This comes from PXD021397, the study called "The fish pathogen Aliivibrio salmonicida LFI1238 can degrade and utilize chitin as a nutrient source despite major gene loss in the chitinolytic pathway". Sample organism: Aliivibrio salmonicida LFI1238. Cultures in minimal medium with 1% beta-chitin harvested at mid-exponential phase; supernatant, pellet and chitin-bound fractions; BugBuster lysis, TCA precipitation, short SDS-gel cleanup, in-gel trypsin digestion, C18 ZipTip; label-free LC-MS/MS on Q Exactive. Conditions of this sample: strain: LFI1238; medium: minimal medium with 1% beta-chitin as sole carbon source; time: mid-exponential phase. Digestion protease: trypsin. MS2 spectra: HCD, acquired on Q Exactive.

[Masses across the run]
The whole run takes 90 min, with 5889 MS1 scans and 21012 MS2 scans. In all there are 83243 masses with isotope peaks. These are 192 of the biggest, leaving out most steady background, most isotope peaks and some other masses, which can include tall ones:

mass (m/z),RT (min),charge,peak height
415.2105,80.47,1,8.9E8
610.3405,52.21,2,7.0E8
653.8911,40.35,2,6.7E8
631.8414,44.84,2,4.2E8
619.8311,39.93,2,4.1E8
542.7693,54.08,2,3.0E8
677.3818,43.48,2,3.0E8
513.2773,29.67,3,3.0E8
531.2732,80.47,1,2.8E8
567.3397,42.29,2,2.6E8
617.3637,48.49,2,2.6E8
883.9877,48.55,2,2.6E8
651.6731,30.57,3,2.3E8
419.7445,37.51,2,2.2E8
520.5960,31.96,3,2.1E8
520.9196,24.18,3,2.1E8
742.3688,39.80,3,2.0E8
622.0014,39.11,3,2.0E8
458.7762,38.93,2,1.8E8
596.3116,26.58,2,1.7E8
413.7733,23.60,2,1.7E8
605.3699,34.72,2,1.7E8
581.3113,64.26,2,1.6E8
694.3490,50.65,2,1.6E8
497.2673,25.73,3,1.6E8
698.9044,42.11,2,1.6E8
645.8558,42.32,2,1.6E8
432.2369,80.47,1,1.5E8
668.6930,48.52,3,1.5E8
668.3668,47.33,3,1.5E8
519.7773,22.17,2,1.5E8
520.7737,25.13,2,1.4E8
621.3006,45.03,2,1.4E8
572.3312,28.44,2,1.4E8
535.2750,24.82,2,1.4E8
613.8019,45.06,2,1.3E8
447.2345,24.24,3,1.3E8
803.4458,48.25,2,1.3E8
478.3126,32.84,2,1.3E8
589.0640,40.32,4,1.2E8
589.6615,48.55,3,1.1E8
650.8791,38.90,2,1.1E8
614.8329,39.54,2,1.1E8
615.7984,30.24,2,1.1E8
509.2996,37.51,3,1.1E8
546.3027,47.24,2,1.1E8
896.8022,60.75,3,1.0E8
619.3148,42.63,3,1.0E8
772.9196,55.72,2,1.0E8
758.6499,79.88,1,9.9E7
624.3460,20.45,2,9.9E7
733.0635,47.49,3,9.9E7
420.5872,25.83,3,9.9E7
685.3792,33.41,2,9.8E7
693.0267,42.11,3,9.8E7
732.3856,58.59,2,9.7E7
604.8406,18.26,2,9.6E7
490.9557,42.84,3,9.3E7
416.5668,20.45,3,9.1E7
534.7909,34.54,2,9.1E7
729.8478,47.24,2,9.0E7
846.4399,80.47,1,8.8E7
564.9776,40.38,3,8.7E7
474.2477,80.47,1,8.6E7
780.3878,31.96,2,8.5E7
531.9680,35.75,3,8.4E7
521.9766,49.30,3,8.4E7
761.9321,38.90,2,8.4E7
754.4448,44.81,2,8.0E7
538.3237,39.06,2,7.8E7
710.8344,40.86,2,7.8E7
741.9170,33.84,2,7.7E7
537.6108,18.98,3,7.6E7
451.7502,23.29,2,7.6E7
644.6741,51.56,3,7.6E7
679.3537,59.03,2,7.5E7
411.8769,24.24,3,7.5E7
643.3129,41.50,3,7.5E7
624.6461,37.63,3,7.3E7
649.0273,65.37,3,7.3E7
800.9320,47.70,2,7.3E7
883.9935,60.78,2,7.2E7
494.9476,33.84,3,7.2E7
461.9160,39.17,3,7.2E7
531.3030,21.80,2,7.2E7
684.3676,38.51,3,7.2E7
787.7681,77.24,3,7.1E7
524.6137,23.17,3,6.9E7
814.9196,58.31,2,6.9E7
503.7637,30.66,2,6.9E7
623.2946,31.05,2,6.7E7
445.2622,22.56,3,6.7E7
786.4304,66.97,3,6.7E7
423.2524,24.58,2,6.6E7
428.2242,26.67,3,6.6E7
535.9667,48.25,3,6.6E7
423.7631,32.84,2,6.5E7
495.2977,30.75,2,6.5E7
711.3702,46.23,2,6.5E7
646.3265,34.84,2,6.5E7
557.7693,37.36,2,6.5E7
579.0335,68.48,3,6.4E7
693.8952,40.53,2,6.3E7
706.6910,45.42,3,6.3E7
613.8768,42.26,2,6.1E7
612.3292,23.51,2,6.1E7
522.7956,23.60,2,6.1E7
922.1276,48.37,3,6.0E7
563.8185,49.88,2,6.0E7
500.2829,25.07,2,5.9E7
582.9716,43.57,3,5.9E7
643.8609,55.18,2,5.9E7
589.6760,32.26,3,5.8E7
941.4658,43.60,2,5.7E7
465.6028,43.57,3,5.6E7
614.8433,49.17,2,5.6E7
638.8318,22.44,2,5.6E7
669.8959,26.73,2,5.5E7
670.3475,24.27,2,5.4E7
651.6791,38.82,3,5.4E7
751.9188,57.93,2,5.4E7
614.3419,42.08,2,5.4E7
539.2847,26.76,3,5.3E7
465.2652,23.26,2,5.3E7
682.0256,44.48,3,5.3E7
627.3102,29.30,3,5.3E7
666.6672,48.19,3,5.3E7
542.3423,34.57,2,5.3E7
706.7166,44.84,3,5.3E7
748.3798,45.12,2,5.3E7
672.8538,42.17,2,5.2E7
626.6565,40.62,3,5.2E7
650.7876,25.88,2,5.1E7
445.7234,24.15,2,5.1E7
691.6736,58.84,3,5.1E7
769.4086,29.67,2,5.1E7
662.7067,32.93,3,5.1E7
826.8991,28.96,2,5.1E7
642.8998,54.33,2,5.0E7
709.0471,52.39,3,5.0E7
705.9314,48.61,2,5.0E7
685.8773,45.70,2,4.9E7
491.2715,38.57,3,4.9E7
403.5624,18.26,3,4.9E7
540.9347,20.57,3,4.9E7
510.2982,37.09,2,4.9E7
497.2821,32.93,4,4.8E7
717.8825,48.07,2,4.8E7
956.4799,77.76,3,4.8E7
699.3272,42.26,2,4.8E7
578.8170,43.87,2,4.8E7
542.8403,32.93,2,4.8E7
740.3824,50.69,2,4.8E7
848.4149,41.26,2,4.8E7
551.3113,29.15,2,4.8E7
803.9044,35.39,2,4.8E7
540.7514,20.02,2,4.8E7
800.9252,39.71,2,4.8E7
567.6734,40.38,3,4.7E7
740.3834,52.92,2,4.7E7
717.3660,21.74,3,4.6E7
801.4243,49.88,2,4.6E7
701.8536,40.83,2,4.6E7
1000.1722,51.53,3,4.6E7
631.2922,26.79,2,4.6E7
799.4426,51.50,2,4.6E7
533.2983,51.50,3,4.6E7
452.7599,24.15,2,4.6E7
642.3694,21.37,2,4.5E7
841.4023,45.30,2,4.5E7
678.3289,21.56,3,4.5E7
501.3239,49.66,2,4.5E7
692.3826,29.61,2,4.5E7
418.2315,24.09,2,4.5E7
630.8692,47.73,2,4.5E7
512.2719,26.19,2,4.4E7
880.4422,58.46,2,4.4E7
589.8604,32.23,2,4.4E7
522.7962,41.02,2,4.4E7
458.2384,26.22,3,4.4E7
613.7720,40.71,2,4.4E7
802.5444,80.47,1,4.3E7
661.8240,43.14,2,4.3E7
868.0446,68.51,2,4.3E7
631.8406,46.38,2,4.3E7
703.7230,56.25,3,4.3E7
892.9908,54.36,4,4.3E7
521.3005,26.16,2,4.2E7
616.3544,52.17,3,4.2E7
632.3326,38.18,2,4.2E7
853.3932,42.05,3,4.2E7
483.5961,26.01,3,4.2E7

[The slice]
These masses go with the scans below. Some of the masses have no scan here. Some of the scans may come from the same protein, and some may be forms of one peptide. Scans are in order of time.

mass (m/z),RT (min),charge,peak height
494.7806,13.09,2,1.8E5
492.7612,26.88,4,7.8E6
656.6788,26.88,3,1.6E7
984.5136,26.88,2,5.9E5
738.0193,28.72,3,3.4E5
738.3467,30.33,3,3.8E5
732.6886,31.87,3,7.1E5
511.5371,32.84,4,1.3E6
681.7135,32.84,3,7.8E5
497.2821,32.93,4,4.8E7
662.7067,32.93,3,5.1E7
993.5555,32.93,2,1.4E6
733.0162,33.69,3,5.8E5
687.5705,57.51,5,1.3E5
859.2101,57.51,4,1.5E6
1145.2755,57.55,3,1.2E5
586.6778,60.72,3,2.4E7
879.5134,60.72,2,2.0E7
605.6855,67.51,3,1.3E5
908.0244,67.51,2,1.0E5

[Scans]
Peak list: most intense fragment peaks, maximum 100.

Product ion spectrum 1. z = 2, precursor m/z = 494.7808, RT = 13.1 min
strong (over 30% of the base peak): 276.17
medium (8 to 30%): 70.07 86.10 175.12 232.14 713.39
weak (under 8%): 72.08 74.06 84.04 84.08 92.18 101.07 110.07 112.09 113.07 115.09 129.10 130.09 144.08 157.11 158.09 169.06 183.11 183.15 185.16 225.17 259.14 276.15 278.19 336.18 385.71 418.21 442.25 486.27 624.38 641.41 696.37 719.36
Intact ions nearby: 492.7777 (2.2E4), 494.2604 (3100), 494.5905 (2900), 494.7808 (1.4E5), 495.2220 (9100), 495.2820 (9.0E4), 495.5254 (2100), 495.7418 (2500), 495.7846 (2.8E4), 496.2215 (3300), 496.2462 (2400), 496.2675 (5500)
Peptide matches:
1. RISIQDTR, probability 0.90
Source protein: Phosphoenolpyruvate carboxykinase (ATP) (pckA, B6EGP7)
Fragment ions:
- 175.12: y1
- 276.17: y2
- 719.36: y6
- 713.39: b6
- 157.11: y1-H2O
- 158.09: y1-NH3
- 259.14: y2-NH3
- 696.37: b6-NH3
- 486.27: precursor-NH3²⁺
- 74.06: T immonium
- 84.04: Q-NH3 immonium
- 86.10: L/I immonium
- 101.07: Q immonium
- 112.09: R-NH3 immonium

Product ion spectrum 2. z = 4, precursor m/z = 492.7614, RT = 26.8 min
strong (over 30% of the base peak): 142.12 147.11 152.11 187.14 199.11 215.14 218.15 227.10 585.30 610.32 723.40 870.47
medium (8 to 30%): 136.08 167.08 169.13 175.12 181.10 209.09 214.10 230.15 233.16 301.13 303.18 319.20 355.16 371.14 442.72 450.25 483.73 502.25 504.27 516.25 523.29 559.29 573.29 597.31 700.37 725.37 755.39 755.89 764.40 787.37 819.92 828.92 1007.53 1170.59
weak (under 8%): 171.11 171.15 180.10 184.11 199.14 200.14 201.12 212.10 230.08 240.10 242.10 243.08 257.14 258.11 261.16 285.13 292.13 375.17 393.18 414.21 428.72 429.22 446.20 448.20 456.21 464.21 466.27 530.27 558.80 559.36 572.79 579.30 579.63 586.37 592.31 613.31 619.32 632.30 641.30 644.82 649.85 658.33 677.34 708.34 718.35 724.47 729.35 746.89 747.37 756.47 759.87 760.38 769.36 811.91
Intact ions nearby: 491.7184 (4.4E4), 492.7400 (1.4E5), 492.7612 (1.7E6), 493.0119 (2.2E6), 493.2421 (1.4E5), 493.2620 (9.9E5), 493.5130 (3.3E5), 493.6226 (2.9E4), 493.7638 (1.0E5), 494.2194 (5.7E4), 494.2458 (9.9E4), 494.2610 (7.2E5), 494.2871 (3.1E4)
Peptide matches:
1. LTPEQTKYHFLSGFTAK, probability 0.99
Source protein: Phosphoenolpyruvate carboxykinase (ATP) (pckA, B6EGP7)
Fragment ions:
- 147.11: y1
- 218.15: y2
- 319.20: y3
- 466.27: y4
- 523.29: y5
- 610.32: y6
- 723.40: y7
- 870.47: y8
- 1007.53: y9
- 504.27: y9²⁺
- 1170.59: y10
- 649.85: y11²⁺
- 700.37: y12²⁺
- 764.40: y13²⁺
- 828.92: y14²⁺
- 585.30: y15³⁺
- 215.14: b2
- 200.14: y2-H2O
- 201.12: y2-NH3
- 592.31: y6-H2O
- 755.39: y13-H2O²⁺
- 755.89: y13-NH3²⁺
- 819.92: y14-H2O²⁺
- 187.14: a2
- 171.11: TP-CO internal
- 181.10: TP-H2O internal
- 199.11: TP internal
- 209.09: PE-H2O internal
- 227.10: PE internal
- 230.15: TK internal
- 233.16: FL-CO internal
- 240.10: EQ-H2O internal
- 257.14: HF-CO internal
- 258.11: EQ internal
- 261.16: FL internal
- 285.13: HF internal
- 292.13: SGF internal
- 301.13: YH internal
- 355.16: PEQ internal
- 393.18: SGFT internal
- 429.22: KYH internal
- 448.20: YHF internal
- 456.21: TPEQ internal
- 530.27: TKYH internal
- 136.08: Y immonium

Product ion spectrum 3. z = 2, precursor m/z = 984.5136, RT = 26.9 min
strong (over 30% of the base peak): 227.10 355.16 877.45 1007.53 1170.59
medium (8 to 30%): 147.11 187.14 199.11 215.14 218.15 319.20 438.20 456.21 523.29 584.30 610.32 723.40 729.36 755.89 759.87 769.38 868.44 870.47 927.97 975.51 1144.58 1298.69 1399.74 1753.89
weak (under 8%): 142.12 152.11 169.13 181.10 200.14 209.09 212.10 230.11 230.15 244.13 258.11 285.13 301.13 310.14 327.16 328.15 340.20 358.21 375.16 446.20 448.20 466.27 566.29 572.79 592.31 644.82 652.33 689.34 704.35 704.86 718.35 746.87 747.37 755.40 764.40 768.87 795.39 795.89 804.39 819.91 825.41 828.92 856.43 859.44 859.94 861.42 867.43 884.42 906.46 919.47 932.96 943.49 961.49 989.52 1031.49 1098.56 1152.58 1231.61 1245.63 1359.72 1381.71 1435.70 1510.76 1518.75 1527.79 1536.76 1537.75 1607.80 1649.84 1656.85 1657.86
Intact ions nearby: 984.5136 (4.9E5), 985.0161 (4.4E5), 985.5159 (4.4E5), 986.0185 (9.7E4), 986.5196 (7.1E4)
The same neutral mass as scan 2, at another charge and at about the same time. Shared peaks include that scan's y5, y6, y7, y8, y9, y10, y13²⁺ and y14²⁺.
Peptide matches:
1. LTPEQTKYHFLSGFTAK, probability 0.99
Source protein: Phosphoenolpyruvate carboxykinase (ATP) (pckA, B6EGP7)
Fragment ions:
- 147.11: y1
- 218.15: y2
- 319.20: y3
- 466.27: y4
- 523.29: y5
- 610.32: y6
- 723.40: y7
- 870.47: y8
- 1007.53: y9
- 1170.59: y10
- 1298.69: y11
- 1399.74: y12
- 1527.79: y13
- 764.40: y13²⁺
- 1656.85: y14
- 828.92: y14²⁺
- 1753.89: y15
- 877.45: y15²⁺
- 927.97: y16²⁺
- 215.14: b2
- 961.49: b8
- 1098.56: b9
- 1245.63: b10
- 1649.84: b14
- 825.41: b14²⁺
- 200.14: y2-H2O
- 592.31: y6-H2O
- 989.52: y9-H2O
- 1152.58: y10-H2O
- 1381.71: y12-H2O
- 1510.76: y13-NH3
- 755.40: y13-H2O²⁺
- 755.89: y13-NH3²⁺
- 819.91: y14-H2O²⁺
- 868.44: y15-H2O²⁺
- 919.47: y16-NH3²⁺
- 652.33: b6-H2O
- 943.49: b8-H2O
- 867.43: b15-NH3²⁺
- 187.14: a2
- 975.51: precursor-H2O²⁺
- 181.10: TP-H2O internal
- 199.11: TP internal
- 209.09: PE-H2O internal
- 212.10: QT-H2O internal
- 227.10: PE internal
- 230.11: QT internal
- 230.15: TK internal
- 258.11: EQ internal
- 285.13: HF internal
- 301.13: YH internal
- 310.14: TPE-H2O internal
- 328.15: TPE internal
- 340.20: QTK-H2O internal
- 355.16: PEQ internal
- 358.21: QTK internal
- 448.20: YHF internal
- 456.21: TPEQ internal
- 584.30: PEQTK internal
- 747.37: PEQTKY internal
- 1657.86: y14+i

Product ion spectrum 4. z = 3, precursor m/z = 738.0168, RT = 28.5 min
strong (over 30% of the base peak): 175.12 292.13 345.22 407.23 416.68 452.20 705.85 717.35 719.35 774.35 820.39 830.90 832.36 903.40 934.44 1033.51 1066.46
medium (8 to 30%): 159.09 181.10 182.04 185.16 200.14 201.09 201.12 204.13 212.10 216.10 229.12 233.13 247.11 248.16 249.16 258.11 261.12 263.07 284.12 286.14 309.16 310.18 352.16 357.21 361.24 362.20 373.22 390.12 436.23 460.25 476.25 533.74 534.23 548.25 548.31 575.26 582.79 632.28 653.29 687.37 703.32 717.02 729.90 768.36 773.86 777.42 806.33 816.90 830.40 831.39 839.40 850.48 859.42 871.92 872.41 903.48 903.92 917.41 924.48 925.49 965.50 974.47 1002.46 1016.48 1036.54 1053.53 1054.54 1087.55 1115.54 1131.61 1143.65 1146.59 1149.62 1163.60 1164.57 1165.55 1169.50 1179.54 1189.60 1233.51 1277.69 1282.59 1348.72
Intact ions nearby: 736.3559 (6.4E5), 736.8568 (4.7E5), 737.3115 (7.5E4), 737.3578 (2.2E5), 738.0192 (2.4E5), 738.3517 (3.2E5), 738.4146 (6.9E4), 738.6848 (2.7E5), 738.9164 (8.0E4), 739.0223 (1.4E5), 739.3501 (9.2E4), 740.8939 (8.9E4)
Peptide matches:
1. RM(ox)EAAGAEAYIVNTGWNGTGK, probability 0.99
Source protein: Phosphoenolpyruvate carboxykinase (ATP) (pckA, B6EGP7)
Fragment ions:
- 204.13: y2
- 362.20: y4
- 476.25: y5
- 719.35: y7
- 820.39: y8
- 934.44: y9
- 1033.51: y10
- 1146.59: y11
- 575.26: b5
- 632.28: b6
- 703.32: b7
- 352.16: b7²⁺
- 832.36: b8
- 416.68: b8²⁺
- 903.40: b9
- 452.20: b9²⁺
- 1066.46: b10
- 533.74: b10²⁺
- 1179.54: b11
- 917.41: y9-NH3
- 1016.48: y10-NH3
- 768.36: b8-CH4SO
- 839.40: b9-CH4SO
- 1002.46: b10-CH4SO
- 1115.54: b11-CH4SO
- 216.10: GTG internal
- 258.11: GAE internal
- 159.09: W immonium
- 534.23: b10²⁺+i

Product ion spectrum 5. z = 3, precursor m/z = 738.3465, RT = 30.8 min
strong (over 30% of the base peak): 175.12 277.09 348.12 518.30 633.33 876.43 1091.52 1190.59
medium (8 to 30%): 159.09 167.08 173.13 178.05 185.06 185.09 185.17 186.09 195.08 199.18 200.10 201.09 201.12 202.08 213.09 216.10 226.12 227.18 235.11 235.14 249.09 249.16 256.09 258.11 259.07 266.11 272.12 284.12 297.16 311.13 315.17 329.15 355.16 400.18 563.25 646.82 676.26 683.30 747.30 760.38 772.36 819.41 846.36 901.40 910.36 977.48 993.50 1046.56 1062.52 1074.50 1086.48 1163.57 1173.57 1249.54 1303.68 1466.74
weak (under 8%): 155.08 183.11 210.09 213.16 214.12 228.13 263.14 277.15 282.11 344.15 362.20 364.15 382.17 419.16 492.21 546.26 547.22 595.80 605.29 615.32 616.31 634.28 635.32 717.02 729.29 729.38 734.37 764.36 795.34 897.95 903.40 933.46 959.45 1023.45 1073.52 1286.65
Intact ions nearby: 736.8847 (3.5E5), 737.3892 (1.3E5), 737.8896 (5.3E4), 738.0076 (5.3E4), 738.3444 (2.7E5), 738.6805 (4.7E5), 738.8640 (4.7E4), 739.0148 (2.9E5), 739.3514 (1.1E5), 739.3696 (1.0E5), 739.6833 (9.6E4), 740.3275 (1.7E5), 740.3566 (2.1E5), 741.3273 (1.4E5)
Peptide matches:
1. M(ox)EAAGAEAYIVNTGWN(deam)GTGKR, probability 0.99
Source protein: Phosphoenolpyruvate carboxykinase (ATP) (pckA, B6EGP7)
Fragment ions:
- 175.12: y1
- 518.30: y5
- 633.33: y6
- 819.41: y7
- 876.43: y8
- 977.48: y9
- 1091.52: y10
- 546.26: y10²⁺
- 1190.59: y11
- 595.80: y11²⁺
- 1303.68: y12
- 1466.74: y13
- 897.95: y17²⁺
- 933.46: y18²⁺
- 277.09: b2
- 348.12: b3
- 419.16: b4
- 547.22: b6
- 676.26: b7
- 747.30: b8
- 910.36: b9
- 1023.45: b10
- 615.32: y6-H2O
- 616.31: y6-NH3
- 1073.52: y10-H2O
- 1074.50: y10-NH3
- 1173.57: y11-NH3
- 1286.65: y12-NH3
- 760.38: y14-H2O²⁺
- 213.09: b2-CH4SO
- 259.07: b2-H2O
- 284.12: b3-CH4SO
- 355.16: b4-CH4SO
- 683.30: b8-CH4SO
- 729.29: b8-H2O
- 846.36: b9-CH4SO
- 959.45: b10-CH4SO
- 249.09: a2
- 185.17: IV-CO internal
- 200.10: AAG internal
- 201.09: EA internal
- 213.16: IV internal
- 214.12: VN internal
- 216.10: NT internal
- 235.11: AY internal
- 249.16: YI-CO internal
- 258.11: GAE internal
- 272.12: EAA internal
- 277.15: YI internal
- 297.16: VNT-H2O internal
- 315.17: VNT internal
- 329.15: EAAG internal
- 364.15: EAY internal
- 159.09: W immonium

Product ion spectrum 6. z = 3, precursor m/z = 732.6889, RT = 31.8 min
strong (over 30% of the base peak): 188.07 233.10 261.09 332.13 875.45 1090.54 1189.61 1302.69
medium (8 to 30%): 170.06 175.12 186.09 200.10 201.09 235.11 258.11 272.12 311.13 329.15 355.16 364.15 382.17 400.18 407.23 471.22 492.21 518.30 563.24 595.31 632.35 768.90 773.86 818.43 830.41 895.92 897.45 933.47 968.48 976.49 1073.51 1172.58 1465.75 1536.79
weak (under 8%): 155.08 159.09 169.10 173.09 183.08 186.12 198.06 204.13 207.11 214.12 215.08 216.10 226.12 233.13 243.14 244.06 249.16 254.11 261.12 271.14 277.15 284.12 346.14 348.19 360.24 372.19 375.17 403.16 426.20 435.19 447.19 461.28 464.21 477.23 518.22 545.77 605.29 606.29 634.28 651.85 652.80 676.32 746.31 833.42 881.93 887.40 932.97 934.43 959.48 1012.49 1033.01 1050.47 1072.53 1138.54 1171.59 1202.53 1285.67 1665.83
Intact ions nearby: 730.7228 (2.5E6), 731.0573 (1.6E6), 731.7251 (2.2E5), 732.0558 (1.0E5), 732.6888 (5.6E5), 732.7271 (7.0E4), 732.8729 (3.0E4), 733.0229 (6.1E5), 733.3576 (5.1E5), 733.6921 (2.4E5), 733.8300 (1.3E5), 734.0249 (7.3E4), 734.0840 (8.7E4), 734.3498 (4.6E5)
Peptide matches:
1. MEAAGAEAYIVNTGWNGTGKR, probability 0.99
Source protein: Phosphoenolpyruvate carboxykinase (ATP) (pckA, B6EGP7)
Fragment ions:
- 175.12: y1
- 360.24: y3
- 461.28: y4
- 518.30: y5
- 632.35: y6
- 818.43: y7
- 875.45: y8
- 976.49: y9
- 1090.54: y10
- 545.77: y10²⁺
- 1189.61: y11
- 595.31: y11²⁺
- 1302.69: y12
- 651.85: y12²⁺
- 1465.75: y13
- 1536.79: y14
- 768.90: y14²⁺
- 1665.83: y15
- 833.42: y15²⁺
- 897.45: y17²⁺
- 932.97: y18²⁺
- 968.48: y19²⁺
- 1033.01: y20²⁺
- 261.09: b2
- 332.13: b3
- 403.16: b4
- 1072.53: y10-H2O
- 1073.51: y10-NH3
- 1171.59: y11-H2O
- 1172.58: y11-NH3
- 1285.67: y12-NH3
- 233.10: a2
- 375.17: a4
- 173.09: EA-CO internal
- 183.08: EA-H2O internal
- 186.12: GK internal
- 200.10: AAG internal
- 201.09: EA internal
- 207.11: AY-CO internal
- 214.12: VN internal
- 216.10: NT internal
- 235.11: AY internal
- 249.16: YI-CO internal
- 254.11: EAA-H2O internal
- 258.11: GAE internal
- 271.14: AAGA internal
- 272.12: EAA internal
- 277.15: YI internal
- 329.15: EAAG internal
- 346.14: EAY-H2O internal
- 348.19: AYI internal
- 364.15: EAY internal
- 372.19: VNTG internal
- 435.19: AEAY internal
- 477.23: EAYI internal
- 159.09: W immonium
- 933.47: y18²⁺+i

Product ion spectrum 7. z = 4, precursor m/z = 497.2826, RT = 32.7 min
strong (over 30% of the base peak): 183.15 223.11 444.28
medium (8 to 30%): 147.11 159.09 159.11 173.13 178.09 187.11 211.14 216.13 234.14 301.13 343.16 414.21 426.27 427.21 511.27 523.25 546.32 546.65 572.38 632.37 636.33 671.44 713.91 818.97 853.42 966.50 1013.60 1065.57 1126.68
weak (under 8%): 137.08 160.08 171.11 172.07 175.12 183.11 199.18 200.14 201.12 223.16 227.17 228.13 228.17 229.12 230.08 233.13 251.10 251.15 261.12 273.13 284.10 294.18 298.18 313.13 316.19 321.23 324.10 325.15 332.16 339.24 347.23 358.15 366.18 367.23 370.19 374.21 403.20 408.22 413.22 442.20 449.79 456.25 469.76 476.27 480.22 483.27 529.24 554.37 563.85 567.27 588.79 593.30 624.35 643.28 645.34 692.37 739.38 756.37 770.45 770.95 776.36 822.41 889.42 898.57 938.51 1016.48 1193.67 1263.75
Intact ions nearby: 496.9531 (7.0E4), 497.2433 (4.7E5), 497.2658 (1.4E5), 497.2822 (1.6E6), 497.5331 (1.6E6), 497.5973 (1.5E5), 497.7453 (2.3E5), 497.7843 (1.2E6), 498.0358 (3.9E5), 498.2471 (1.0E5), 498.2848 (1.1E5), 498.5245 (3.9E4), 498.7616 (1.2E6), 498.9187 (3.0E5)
Peptide matches:
1. VSYPIYHIDNIVKPISK, probability 0.99
Source protein: Phosphoenolpyruvate carboxykinase (ATP) (pckA, B6EGP7)
Fragment ions:
- 147.11: y1
- 234.14: y2
- 347.23: y3
- 444.28: y4
- 572.38: y5
- 671.44: y6
- 898.57: y8
- 449.79: y8²⁺
- 1013.60: y9
- 1126.68: y10
- 563.85: y10²⁺
- 1263.75: y11
- 632.37: y11²⁺
- 713.91: y12²⁺
- 476.27: y12³⁺
- 770.45: y13²⁺
- 818.97: y14²⁺
- 546.32: y14³⁺
- 187.11: b2
- 216.13: y2-H2O
- 426.27: y4-H2O
- 554.37: y5-H2O
- 332.16: b3-H2O
- 159.11: a2
- 298.18: PIS internal
- 339.24: KPI internal
- 343.16: IDN internal
- 366.18: HID internal
- 374.21: YPI internal
- 414.21: IYH internal
- 456.25: IDNI internal
- 480.22: HIDN internal
- 511.27: PIYH internal
- 529.24: YHID internal
- 624.35: PIYHI internal
- 546.65: y14³⁺+i
- 770.95: y13²⁺+i
Further peaks fit a co-eluting peptide: NGWIDNFK, charge 2, m/z 497.24; its peaks: b2 172.07, y2 294.18, b3 358.15, y3 408.22, y4 523.25, y5 636.33, y6 822.41

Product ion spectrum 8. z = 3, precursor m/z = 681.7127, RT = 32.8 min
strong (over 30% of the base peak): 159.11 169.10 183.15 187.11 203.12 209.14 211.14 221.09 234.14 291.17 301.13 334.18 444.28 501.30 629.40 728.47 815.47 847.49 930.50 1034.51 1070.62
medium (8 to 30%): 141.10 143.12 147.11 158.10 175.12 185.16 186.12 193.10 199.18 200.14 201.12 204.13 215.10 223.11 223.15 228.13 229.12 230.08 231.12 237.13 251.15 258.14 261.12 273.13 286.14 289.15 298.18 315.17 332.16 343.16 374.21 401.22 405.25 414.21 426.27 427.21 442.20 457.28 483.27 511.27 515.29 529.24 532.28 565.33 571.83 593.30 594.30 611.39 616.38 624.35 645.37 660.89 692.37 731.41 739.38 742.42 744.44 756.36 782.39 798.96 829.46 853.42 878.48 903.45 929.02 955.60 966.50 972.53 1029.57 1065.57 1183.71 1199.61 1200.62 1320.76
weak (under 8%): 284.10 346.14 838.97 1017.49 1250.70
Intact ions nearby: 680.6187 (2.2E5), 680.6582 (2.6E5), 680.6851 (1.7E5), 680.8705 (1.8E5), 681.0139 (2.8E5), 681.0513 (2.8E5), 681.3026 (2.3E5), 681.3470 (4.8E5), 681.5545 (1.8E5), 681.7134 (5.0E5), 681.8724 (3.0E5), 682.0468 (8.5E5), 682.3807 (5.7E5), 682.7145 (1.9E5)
Peptide matches:
1. VSYPIYHIDNIVKPISK(cam), probability 0.40
2. VSYPIYHIDNIVK(cam)PISK, probability 0.30
Positional isomers that this scan does not fully resolve.
Source protein: Phosphoenolpyruvate carboxykinase (ATP) (pckA, B6EGP7), if the peptide is right
Fragment ions (best match):
- 204.13: y1
- 291.17: y2
- 501.30: y4
- 629.40: y5
- 728.47: y6
- 955.60: y8
- 1070.62: y9
- 1183.71: y10
- 1320.76: y11
- 660.89: y11²⁺
- 742.42: y12²⁺
- 798.96: y13²⁺
- 847.49: y14²⁺
- 565.33: y14³⁺
- 929.02: y15²⁺
- 972.53: y16²⁺
- 187.11: b2
- 186.12: y1-H2O
- 611.39: y5-H2O
- 838.97: y14-NH3²⁺
- 169.10: b2-H2O
- 332.16: b3-H2O
- 159.11: a2
- 298.18: PIS internal
- 343.16: IDN internal
- 374.21: YPI internal
- 414.21: IYH internal
- 426.27: KPIS internal
- 511.27: PIYH internal
- 529.24: YHID internal
- 624.35: PIYHI internal
- 739.38: PIYHID internal

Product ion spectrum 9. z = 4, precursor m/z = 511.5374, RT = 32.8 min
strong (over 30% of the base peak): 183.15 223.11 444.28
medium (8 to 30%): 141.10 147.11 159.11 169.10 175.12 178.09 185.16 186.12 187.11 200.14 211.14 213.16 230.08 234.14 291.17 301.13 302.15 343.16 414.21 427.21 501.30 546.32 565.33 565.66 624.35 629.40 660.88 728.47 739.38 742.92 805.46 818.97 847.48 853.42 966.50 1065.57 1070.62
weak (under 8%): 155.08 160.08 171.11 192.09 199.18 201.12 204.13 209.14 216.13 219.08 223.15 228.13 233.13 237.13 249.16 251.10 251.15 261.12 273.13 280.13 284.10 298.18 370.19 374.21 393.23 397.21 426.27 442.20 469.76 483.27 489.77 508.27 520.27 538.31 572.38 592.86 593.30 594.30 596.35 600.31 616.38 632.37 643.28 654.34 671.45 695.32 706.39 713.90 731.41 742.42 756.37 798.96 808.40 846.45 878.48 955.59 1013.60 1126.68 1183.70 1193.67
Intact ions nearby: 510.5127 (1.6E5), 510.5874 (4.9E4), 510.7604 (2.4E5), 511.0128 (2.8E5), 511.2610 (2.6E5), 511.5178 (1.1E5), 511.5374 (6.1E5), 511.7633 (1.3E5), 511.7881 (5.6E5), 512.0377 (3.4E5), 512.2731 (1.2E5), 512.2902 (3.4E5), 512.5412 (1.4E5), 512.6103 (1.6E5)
Relative to scan 7, the neutral mass is about 57.02 Da heavier. The peaks in common include scan 7's b2, y1, y2 and y4. Shifted by that mass: scan 7's y5 to 629.40, y6 to 728.47, y8 to 955.59, y9 to 1070.62, y10 to 1183.70.
Peptide matches:
1. VSYPIYHIDNIVK(cam)PISK, probability 0.70
Source protein: Phosphoenolpyruvate carboxykinase (ATP) (pckA, B6EGP7), if the peptide is right
Fragment ions:
- 147.11: y1
- 234.14: y2
- 444.28: y4
- 629.40: y5
- 728.47: y6
- 955.59: y8
- 1070.62: y9
- 1183.70: y10
- 660.88: y11²⁺
- 742.42: y12²⁺
- 798.96: y13²⁺
- 847.48: y14²⁺
- 565.33: y14³⁺
- 187.11: b2
- 216.13: y2-H2O
- 426.27: y4-H2O
- 169.10: b2-H2O
- 159.11: a2
- 298.18: PIS internal
- 343.16: IDN internal
- 374.21: YPI internal
- 414.21: IYH internal
- 624.35: PIYHI internal
- 739.38: PIYHID internal
- 565.66: y14³⁺+i
- 742.92: y12²⁺+i

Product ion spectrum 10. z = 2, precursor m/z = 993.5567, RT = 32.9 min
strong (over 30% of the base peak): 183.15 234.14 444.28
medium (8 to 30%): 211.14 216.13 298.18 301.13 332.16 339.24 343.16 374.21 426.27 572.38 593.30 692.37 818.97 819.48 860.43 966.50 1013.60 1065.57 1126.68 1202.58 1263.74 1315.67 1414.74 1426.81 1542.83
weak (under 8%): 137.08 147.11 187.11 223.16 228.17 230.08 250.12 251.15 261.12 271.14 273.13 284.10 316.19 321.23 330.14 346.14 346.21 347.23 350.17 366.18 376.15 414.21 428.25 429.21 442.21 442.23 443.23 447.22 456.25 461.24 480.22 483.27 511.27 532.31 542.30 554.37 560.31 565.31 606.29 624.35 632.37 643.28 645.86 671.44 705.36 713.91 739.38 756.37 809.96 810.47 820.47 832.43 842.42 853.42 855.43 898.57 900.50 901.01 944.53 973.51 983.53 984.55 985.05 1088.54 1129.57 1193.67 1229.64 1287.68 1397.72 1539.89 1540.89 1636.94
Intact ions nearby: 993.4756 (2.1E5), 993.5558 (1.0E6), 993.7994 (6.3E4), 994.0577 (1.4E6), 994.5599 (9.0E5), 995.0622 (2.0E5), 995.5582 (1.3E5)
The same neutral mass as scan 7, at another charge and at about the same time. Shared peaks include that scan's y6, y8, y9, y10, y11, y11²⁺, y12²⁺ and y14²⁺.
Peptide matches:
1. VSYPIYHIDNIVKPISK, probability 0.99
Source protein: Phosphoenolpyruvate carboxykinase (ATP) (pckA, B6EGP7)
Fragment ions:
- 147.11: y1
- 234.14: y2
- 347.23: y3
- 444.28: y4
- 572.38: y5
- 671.44: y6
- 898.57: y8
- 1013.60: y9
- 1126.68: y10
- 1263.74: y11
- 632.37: y11²⁺
- 1426.81: y12
- 713.91: y12²⁺
- 1539.89: y13
- 1636.94: y14
- 818.97: y14²⁺
- 900.50: y15²⁺
- 187.11: b2
- 350.17: b3
- 447.22: b4
- 560.31: b5
- 860.43: b7
- 973.51: b8
- 1088.54: b9
- 1202.58: b10
- 1315.67: b11
- 1414.74: b12
- 1542.83: b13
- 216.13: y2-H2O
- 426.27: y4-H2O
- 554.37: y5-H2O
- 809.96: y14-H2O²⁺
- 810.47: y14-NH3²⁺
- 332.16: b3-H2O
- 429.21: b4-H2O
- 542.30: b5-H2O
- 705.36: b6-H2O
- 842.42: b7-H2O
- 1397.72: b12-NH3
- 532.31: a5
- 832.43: a7
- 1287.68: a11
- 984.55: precursor-H2O²⁺
- 985.05: precursor-NH3²⁺
- 183.15: PI-CO internal
- 211.14: PI internal
- 223.16: HI-CO internal
- 228.17: VK internal
- 230.08: DN internal
- 251.15: HI internal
- 261.12: YP internal
- 273.13: YH-CO internal
- 298.18: PIS internal
- 301.13: YH internal
- 339.24: KPI internal
- 343.16: IDN internal
- 366.18: HID internal
- 374.21: YPI internal
- 414.21: IYH internal
- 456.25: IDNI internal
- 461.24: SYPI internal
- 480.22: HIDN internal
- 511.27: PIYH internal
- 624.35: PIYHI internal
- 739.38: PIYHID internal
- 819.48: y14²⁺+i
- 901.01: y15²⁺+i
- 1540.89: y13+i

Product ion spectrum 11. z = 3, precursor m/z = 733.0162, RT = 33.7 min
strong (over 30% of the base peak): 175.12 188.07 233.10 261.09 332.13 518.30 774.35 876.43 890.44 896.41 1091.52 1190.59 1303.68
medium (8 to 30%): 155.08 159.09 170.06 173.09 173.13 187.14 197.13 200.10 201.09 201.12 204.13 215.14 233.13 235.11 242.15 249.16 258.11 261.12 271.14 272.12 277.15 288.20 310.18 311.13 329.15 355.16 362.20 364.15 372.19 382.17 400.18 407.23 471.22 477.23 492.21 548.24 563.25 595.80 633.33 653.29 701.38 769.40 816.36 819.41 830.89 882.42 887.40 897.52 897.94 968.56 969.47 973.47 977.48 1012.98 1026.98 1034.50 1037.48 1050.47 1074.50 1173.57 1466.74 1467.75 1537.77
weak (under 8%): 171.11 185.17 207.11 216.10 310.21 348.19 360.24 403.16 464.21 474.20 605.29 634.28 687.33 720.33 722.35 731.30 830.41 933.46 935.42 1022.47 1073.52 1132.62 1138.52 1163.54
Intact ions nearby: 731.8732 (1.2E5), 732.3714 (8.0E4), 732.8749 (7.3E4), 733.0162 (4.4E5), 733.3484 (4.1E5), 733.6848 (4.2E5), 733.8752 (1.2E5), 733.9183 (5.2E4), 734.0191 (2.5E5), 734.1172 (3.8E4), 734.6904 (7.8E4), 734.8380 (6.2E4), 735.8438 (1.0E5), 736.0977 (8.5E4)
Compared with scan 6, this peptide measures about 0.98 Da heavier. Recurring here: that scan's b2, b3, b4, y1, y3 and y5. Shifted by that mass: that scan's y6 to 633.33, y7 to 819.41, y8 to 876.43, y9 to 977.48, y10 to 1091.52.
Peptide matches:
1. MEAAGAEAYIVNTGWN(deam)GTGKR, probability 0.99
Source protein: Phosphoenolpyruvate carboxykinase (ATP) (pckA, B6EGP7)
Fragment ions:
- 175.12: y1
- 360.24: y3
- 518.30: y5
- 633.33: y6
- 819.41: y7
- 876.43: y8
- 977.48: y9
- 1091.52: y10
- 1190.59: y11
- 595.80: y11²⁺
- 1303.68: y12
- 1466.74: y13
- 1537.77: y14
- 769.40: y14²⁺
- 897.94: y17²⁺
- 933.46: y18²⁺
- 261.09: b2
- 332.13: b3
- 403.16: b4
- 731.30: b8
- 1073.52: y10-H2O
- 1074.50: y10-NH3
- 1173.57: y11-NH3
- 233.10: a2
- 173.09: EA-CO internal
- 200.10: AAG internal
- 201.09: EA internal
- 207.11: AY-CO internal
- 216.10: NT internal
- 235.11: AY internal
- 249.16: YI-CO internal
- 258.11: GAE internal
- 271.14: AAGA internal
- 272.12: EAA internal
- 277.15: YI internal
- 329.15: EAAG internal
- 348.19: AYI internal
- 364.15: EAY internal
- 372.19: VNTG internal
- 477.23: EAYI internal
- 159.09: W immonium
- 1467.75: y13+i

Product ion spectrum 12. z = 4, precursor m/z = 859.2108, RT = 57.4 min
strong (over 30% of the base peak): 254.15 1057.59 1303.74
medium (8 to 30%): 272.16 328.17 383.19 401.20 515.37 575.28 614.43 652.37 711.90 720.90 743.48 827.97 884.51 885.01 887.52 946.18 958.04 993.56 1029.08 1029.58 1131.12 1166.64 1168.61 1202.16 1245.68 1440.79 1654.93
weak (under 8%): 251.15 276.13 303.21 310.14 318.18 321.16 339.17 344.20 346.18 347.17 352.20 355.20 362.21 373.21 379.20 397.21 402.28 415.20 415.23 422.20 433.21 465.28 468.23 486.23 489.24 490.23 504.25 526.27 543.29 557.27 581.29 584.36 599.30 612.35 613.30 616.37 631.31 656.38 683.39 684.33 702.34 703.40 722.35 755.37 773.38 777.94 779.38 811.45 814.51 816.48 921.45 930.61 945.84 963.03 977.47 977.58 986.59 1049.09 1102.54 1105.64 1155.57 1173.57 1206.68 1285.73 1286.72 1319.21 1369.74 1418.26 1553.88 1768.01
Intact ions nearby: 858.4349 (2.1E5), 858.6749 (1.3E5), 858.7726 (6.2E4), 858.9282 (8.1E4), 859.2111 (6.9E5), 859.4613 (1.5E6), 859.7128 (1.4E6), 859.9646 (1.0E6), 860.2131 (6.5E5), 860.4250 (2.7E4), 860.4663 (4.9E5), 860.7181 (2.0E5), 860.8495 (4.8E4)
Peptide matches:
1. GITEPTPTFSAAFGAAFLTLHPTQYAEVLVKR, probability 0.99
Source protein: Phosphoenolpyruvate carboxykinase (ATP) (pckA, B6EGP7)
Fragment ions:
- 303.21: y2
- 402.28: y3
- 515.37: y4
- 614.43: y5
- 743.48: y6
- 814.51: y7
- 977.58: y8
- 1105.64: y9
- 1206.68: y10
- 1303.74: y11
- 652.37: y11²⁺
- 1440.79: y12
- 720.90: y12²⁺
- 1553.88: y13
- 1654.93: y14
- 827.97: y14²⁺
- 1768.01: y15
- 884.51: y15²⁺
- 958.04: y16²⁺
- 993.56: y17²⁺
- 1029.08: y18²⁺
- 1057.59: y19²⁺
- 1131.12: y20²⁺
- 1166.64: y21²⁺
- 1202.16: y22²⁺
- 1245.68: y23²⁺
- 1319.21: y24²⁺
- 1369.74: y25²⁺
- 1418.26: y26²⁺
- 945.84: y26³⁺
- 272.16: b3
- 401.20: b4
- 599.30: b6
- 1102.54: b11
- 1173.57: b12
- 1285.73: y11-H2O
- 1286.72: y11-NH3
- 711.90: y12-H2O²⁺
- 1049.09: y19-NH3²⁺
- 254.15: b3-H2O
- 383.19: b4-H2O
- 581.29: b6-H2O
- 1155.57: b12-H2O
- 373.21: a4
- 251.15: LH internal
- 276.13: AFG internal
- 328.17: PTF-H2O internal
- 344.20: FLT-H2O internal
- 346.18: PTF internal
- 347.17: AAFG internal
- 352.20: TLH internal
- 362.21: FLT internal
- 397.21: PTPT internal
- 433.21: PTFS internal
- 465.28: LTLH internal
- 490.23: PTQY internal
- 504.25: PTFSA internal
- 575.28: PTFSAA internal
- 631.31: PTPTFS internal
- 885.01: y15²⁺+i
- 946.18: y26³⁺+i
- 1029.58: y18²⁺+i

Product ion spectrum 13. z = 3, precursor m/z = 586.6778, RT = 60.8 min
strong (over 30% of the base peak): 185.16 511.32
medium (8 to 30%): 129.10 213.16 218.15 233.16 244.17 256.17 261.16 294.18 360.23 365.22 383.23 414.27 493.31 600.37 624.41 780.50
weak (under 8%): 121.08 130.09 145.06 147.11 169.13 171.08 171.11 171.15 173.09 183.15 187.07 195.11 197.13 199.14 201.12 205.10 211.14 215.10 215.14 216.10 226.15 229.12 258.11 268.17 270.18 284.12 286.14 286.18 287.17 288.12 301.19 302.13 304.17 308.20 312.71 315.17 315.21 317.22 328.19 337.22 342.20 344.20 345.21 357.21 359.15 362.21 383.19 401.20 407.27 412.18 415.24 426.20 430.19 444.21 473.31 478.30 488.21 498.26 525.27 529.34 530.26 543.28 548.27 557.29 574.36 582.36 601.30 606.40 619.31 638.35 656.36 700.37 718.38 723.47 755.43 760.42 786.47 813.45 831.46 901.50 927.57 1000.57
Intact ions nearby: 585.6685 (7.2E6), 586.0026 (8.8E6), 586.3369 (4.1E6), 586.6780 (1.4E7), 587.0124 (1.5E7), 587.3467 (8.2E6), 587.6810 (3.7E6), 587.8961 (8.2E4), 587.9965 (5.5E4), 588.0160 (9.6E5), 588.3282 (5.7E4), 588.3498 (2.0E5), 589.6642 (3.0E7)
Peptide matches:
1. VIFLTADAFGVLPPVAK, probability 0.99
Source protein: Phosphoenolpyruvate carboxykinase (ATP) (pckA, B6EGP7)
Fragment ions:
- 147.11: y1
- 218.15: y2
- 317.22: y3
- 414.27: y4
- 511.32: y5
- 256.17: y5²⁺
- 624.41: y6
- 312.71: y6²⁺
- 723.47: y7
- 780.50: y8
- 927.57: y9
- 213.16: b2
- 360.23: b3
- 473.31: b4
- 574.36: b5
- 760.42: b7
- 831.46: b8
- 129.10: y1-H2O
- 130.09: y1-NH3
- 201.12: y2-NH3
- 813.45: b8-H2O
- 185.16: a2
- 169.13: PV-CO internal
- 171.11: VA internal
- 173.09: TA internal
- 183.15: LP-CO internal
- 187.07: AD internal
- 195.11: PP internal
- 197.13: PV internal
- 205.10: FG internal
- 211.14: LP internal
- 215.14: LT internal
- 233.16: IF-CO internal
- 258.11: ADA internal
- 261.16: IF internal
- 268.17: PVA internal
- 270.18: GVL internal
- 286.18: LTA internal
- 288.12: TAD internal
- 294.18: PPV internal
- 304.17: FGV internal
- 308.20: LPP internal
- 344.20: FLT-H2O internal
- 359.15: TADA internal
- 362.21: FLT internal
- 365.22: PPVA internal
- 401.20: LTAD internal
- 407.27: VLPP internal
Further peaks fit a co-eluting peptide: SGAVDLIVVDSVAALTPK, charge 3, m/z 585.67; its peaks: b2 145.06, b3 216.10, y2 244.17, b4 315.17, y3 345.21, b5 430.19, y5 529.34, b6 543.28, y6 600.37, b7 656.36, b8 755.43, y8 786.47, y9 901.50, y10 1000.57

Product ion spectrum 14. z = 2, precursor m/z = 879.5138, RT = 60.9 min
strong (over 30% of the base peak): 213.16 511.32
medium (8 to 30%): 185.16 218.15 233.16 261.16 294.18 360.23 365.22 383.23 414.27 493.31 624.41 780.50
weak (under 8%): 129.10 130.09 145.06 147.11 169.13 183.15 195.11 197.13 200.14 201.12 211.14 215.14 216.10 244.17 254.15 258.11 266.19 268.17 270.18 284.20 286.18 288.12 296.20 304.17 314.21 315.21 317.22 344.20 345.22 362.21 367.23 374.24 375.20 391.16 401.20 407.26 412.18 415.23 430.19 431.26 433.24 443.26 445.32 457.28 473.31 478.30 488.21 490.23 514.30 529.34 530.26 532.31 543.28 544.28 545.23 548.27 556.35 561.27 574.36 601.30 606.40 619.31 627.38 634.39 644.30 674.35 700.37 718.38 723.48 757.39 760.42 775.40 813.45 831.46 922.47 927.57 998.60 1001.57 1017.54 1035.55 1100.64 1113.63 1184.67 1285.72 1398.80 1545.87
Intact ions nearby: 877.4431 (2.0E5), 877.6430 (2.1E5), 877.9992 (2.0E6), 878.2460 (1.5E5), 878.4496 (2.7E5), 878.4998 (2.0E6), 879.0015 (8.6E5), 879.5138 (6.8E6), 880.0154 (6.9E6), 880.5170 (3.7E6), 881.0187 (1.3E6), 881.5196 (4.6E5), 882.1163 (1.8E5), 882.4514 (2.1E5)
The same neutral mass as scan 13, at another charge and at about the same time. Recurring here: that scan's y2, y3, y4, y5, y6, y7, y8 and y9.
Peptide matches:
1. VIFLTADAFGVLPPVAK, probability 0.99
Source protein: Phosphoenolpyruvate carboxykinase (ATP) (pckA, B6EGP7)
Fragment ions:
- 147.11: y1
- 218.15: y2
- 317.22: y3
- 414.27: y4
- 511.32: y5
- 624.41: y6
- 723.48: y7
- 780.50: y8
- 927.57: y9
- 998.60: y10
- 1113.63: y11
- 1184.67: y12
- 1285.72: y13
- 1398.80: y14
- 1545.87: y15
- 213.16: b2
- 360.23: b3
- 473.31: b4
- 574.36: b5
- 760.42: b7
- 831.46: b8
- 1035.55: b10
- 129.10: y1-H2O
- 130.09: y1-NH3
- 200.14: y2-H2O
- 201.12: y2-NH3
- 556.35: b5-H2O
- 627.38: b6-H2O
- 813.45: b8-H2O
- 1017.54: b10-H2O
- 185.16: a2
- 445.32: a4
- 169.13: PV-CO internal
- 183.15: LP-CO internal
- 195.11: PP internal
- 197.13: PV internal
- 211.14: LP internal
- 215.14: LT internal
- 233.16: IF-CO internal
- 258.11: ADA internal
- 261.16: IF internal
- 268.17: PVA internal
- 270.18: GVL internal
- 286.18: LTA internal
- 288.12: TAD internal
- 294.18: PPV internal
- 304.17: FGV internal
- 344.20: FLT-H2O internal
- 362.21: FLT internal
- 365.22: PPVA internal
- 367.23: GVLP internal
- 374.24: IFL internal
- 375.20: AFGV internal
- 391.16: DAFG internal
- 401.20: LTAD internal
- 407.26: VLPP internal
- 433.24: FLTA internal

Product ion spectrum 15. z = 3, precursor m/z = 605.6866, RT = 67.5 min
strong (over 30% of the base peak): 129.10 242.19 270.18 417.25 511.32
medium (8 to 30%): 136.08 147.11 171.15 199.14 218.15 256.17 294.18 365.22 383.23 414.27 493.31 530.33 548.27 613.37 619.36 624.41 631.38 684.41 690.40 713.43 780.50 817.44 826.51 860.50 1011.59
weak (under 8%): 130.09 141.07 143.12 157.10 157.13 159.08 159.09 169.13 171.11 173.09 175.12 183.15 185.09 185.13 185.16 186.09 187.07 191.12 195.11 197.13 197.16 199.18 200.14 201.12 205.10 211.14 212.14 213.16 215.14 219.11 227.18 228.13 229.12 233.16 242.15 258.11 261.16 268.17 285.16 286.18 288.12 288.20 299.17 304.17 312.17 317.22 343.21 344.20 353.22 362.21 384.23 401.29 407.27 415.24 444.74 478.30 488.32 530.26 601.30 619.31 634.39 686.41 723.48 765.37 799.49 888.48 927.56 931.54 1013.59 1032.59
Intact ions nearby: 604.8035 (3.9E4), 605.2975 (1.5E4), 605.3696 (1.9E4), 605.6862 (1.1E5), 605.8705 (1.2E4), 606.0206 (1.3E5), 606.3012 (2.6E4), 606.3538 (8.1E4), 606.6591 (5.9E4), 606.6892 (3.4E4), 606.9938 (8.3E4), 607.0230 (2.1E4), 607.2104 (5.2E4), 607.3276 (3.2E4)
Against scan 14, this peptide measures about 57.02 Da heavier. The peaks in common include that scan's y2, y3, y4, y5, y6, y7, y8 and y9. Shifted by that mass: scan 14's b2 to 270.18, b3 to 417.25, b4 to 530.33, b5 to 631.38, b7 to 817.44.
Peptide matches:
1. (cam)-VIFLTADAFGVLPPVAK, probability 0.90
Source protein: Phosphoenolpyruvate carboxykinase (ATP) (pckA, B6EGP7)
Fragment ions:
- 147.11: y1
- 218.15: y2
- 317.22: y3
- 414.27: y4
- 511.32: y5
- 256.17: y5²⁺
- 624.41: y6
- 723.48: y7
- 780.50: y8
- 927.56: y9
- 157.10: b1
- 270.18: b2
- 417.25: b3
- 530.33: b4
- 631.38: b5
- 817.44: b7
- 888.48: b8
- 130.09: y1-NH3
- 200.14: y2-H2O
- 201.12: y2-NH3
- 613.37: b5-H2O
- 684.41: b6-H2O
- 129.10: a1
- 242.19: a2
- 143.12: VA-CO internal
- 159.08: AD-CO internal
- 169.13: PV-CO internal
- 171.11: VA internal
- 173.09: TA internal
- 183.15: LP-CO internal
- 185.16: VL-CO internal
- 187.07: AD internal
- 191.12: AF-CO internal
- 195.11: PP internal
- 197.13: PV internal
- 205.10: FG internal
- 211.14: LP internal
- 213.16: VL internal
- 215.14: LT internal
- 219.11: AF internal
- 233.16: IF-CO internal
- 258.11: ADA internal
- 261.16: IF internal
- 268.17: PVA internal
- 286.18: LTA internal
- 288.12: TAD internal
- 294.18: PPV internal
- 304.17: FGV internal
- 344.20: FLT-H2O internal
- 362.21: FLT internal
- 365.22: PPVA internal
- 407.27: VLPP internal

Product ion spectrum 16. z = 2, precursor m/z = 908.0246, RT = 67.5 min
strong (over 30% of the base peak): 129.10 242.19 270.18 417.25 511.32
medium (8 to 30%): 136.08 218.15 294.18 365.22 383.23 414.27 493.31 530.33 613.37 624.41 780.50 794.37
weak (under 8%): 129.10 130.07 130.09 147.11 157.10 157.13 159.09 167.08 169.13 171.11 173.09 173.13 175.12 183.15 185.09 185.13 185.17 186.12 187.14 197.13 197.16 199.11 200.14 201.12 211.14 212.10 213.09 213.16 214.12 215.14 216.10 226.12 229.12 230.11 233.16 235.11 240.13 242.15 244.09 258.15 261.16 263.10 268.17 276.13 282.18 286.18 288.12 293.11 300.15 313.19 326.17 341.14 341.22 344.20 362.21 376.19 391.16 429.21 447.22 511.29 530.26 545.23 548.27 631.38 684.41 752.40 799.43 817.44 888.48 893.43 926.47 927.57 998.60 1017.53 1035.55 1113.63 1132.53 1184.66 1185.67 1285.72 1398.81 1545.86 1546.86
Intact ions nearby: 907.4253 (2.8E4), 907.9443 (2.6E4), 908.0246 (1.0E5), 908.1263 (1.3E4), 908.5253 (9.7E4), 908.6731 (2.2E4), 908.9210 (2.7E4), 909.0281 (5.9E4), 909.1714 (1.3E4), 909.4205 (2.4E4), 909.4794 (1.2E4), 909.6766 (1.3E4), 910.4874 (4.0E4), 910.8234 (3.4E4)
The same neutral mass as scan 15, at another charge and at about the same time. Recurring here: scan 15's b8, y1, y2, y4, y5, y6, y8 and y9.
Peptide matches:
1. (cam)-VIFLTADAFGVLPPVAK, probability 0.90
Source protein: Phosphoenolpyruvate carboxykinase (ATP) (pckA, B6EGP7)
Fragment ions:
- 147.11: y1
- 218.15: y2
- 414.27: y4
- 511.32: y5
- 624.41: y6
- 780.50: y8
- 927.57: y9
- 998.60: y10
- 1113.63: y11
- 1184.66: y12
- 1285.72: y13
- 1398.81: y14
- 1545.86: y15
- 157.10: b1
- 270.18: b2
- 417.25: b3
- 530.33: b4
- 631.38: b5
- 817.44: b7
- 888.48: b8
- 1035.55: b9
- 130.09: y1-NH3
- 200.14: y2-H2O
- 201.12: y2-NH3
- 613.37: b5-H2O
- 684.41: b6-H2O
- 799.43: b7-H2O
- 1017.53: b9-H2O
- 129.10: a1
- 242.19: a2
- 169.13: PV-CO internal
- 171.11: VA internal
- 173.09: TA internal
- 183.15: LP-CO internal
- 185.17: VL-CO internal
- 187.14: LT-CO internal
- 197.13: PV internal
- 211.14: LP internal
- 213.16: VL internal
- 215.14: LT internal
- 233.16: IF-CO internal
- 261.16: IF internal
- 268.17: PVA internal
- 276.13: AFG internal
- 286.18: LTA internal
- 288.12: TAD internal
- 294.18: PPV internal
- 344.20: FLT-H2O internal
- 362.21: FLT internal
- 365.22: PPVA internal
- 391.16: DAFG internal
- 1185.67: y12+i
- 1546.86: y15+i

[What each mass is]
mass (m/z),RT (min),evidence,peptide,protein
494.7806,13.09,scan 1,RISIQDTR,pckA
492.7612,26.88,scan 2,LTPEQTKYHFLSGFTAK,pckA
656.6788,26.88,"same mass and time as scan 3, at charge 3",LTPEQTKYHFLSGFTAK,pckA
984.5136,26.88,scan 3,LTPEQTKYHFLSGFTAK,pckA
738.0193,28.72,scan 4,RM(ox)EAAGAEAYIVNTGWNGTGK,pckA
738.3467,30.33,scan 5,M(ox)EAAGAEAYIVNTGWN(deam)GTGKR,pckA
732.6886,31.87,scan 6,MEAAGAEAYIVNTGWNGTGKR,pckA
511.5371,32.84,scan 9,VSYPIYHIDNIVK(cam)PISK (uncertain),"pckA, if the peptide is right"
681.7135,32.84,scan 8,VSYPIYHIDNIVKPISK(cam) (only a guess),"pckA, if the peptide is right"
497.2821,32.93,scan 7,VSYPIYHIDNIVKPISK,pckA
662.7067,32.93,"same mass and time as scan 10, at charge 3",VSYPIYHIDNIVKPISK,pckA
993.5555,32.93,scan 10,VSYPIYHIDNIVKPISK,pckA
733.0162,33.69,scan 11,MEAAGAEAYIVNTGWN(deam)GTGKR,pckA
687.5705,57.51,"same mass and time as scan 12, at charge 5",GITEPTPTFSAAFGAAFLTLHPTQYAEVLVKR,pckA
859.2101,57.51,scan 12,GITEPTPTFSAAFGAAFLTLHPTQYAEVLVKR,pckA
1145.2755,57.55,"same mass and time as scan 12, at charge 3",GITEPTPTFSAAFGAAFLTLHPTQYAEVLVKR,pckA
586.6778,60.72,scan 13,VIFLTADAFGVLPPVAK,pckA
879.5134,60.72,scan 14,VIFLTADAFGVLPPVAK,pckA
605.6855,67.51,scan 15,(cam)-VIFLTADAFGVLPPVAK,pckA
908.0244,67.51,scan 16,(cam)-VIFLTADAFGVLPPVAK,pckA

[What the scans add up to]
- Scans 1, 2, 3, 4, 5, 6, 7, 10, 11, 12, 13, 14, 15 and 16: 7 peptides of Phosphoenolpyruvate carboxykinase (ATP) (pckA, B6EGP7). These scans cover residues 334-350, 357-390 and 397-456 of its 541 residues. Scans 8 and 9 may belong here too.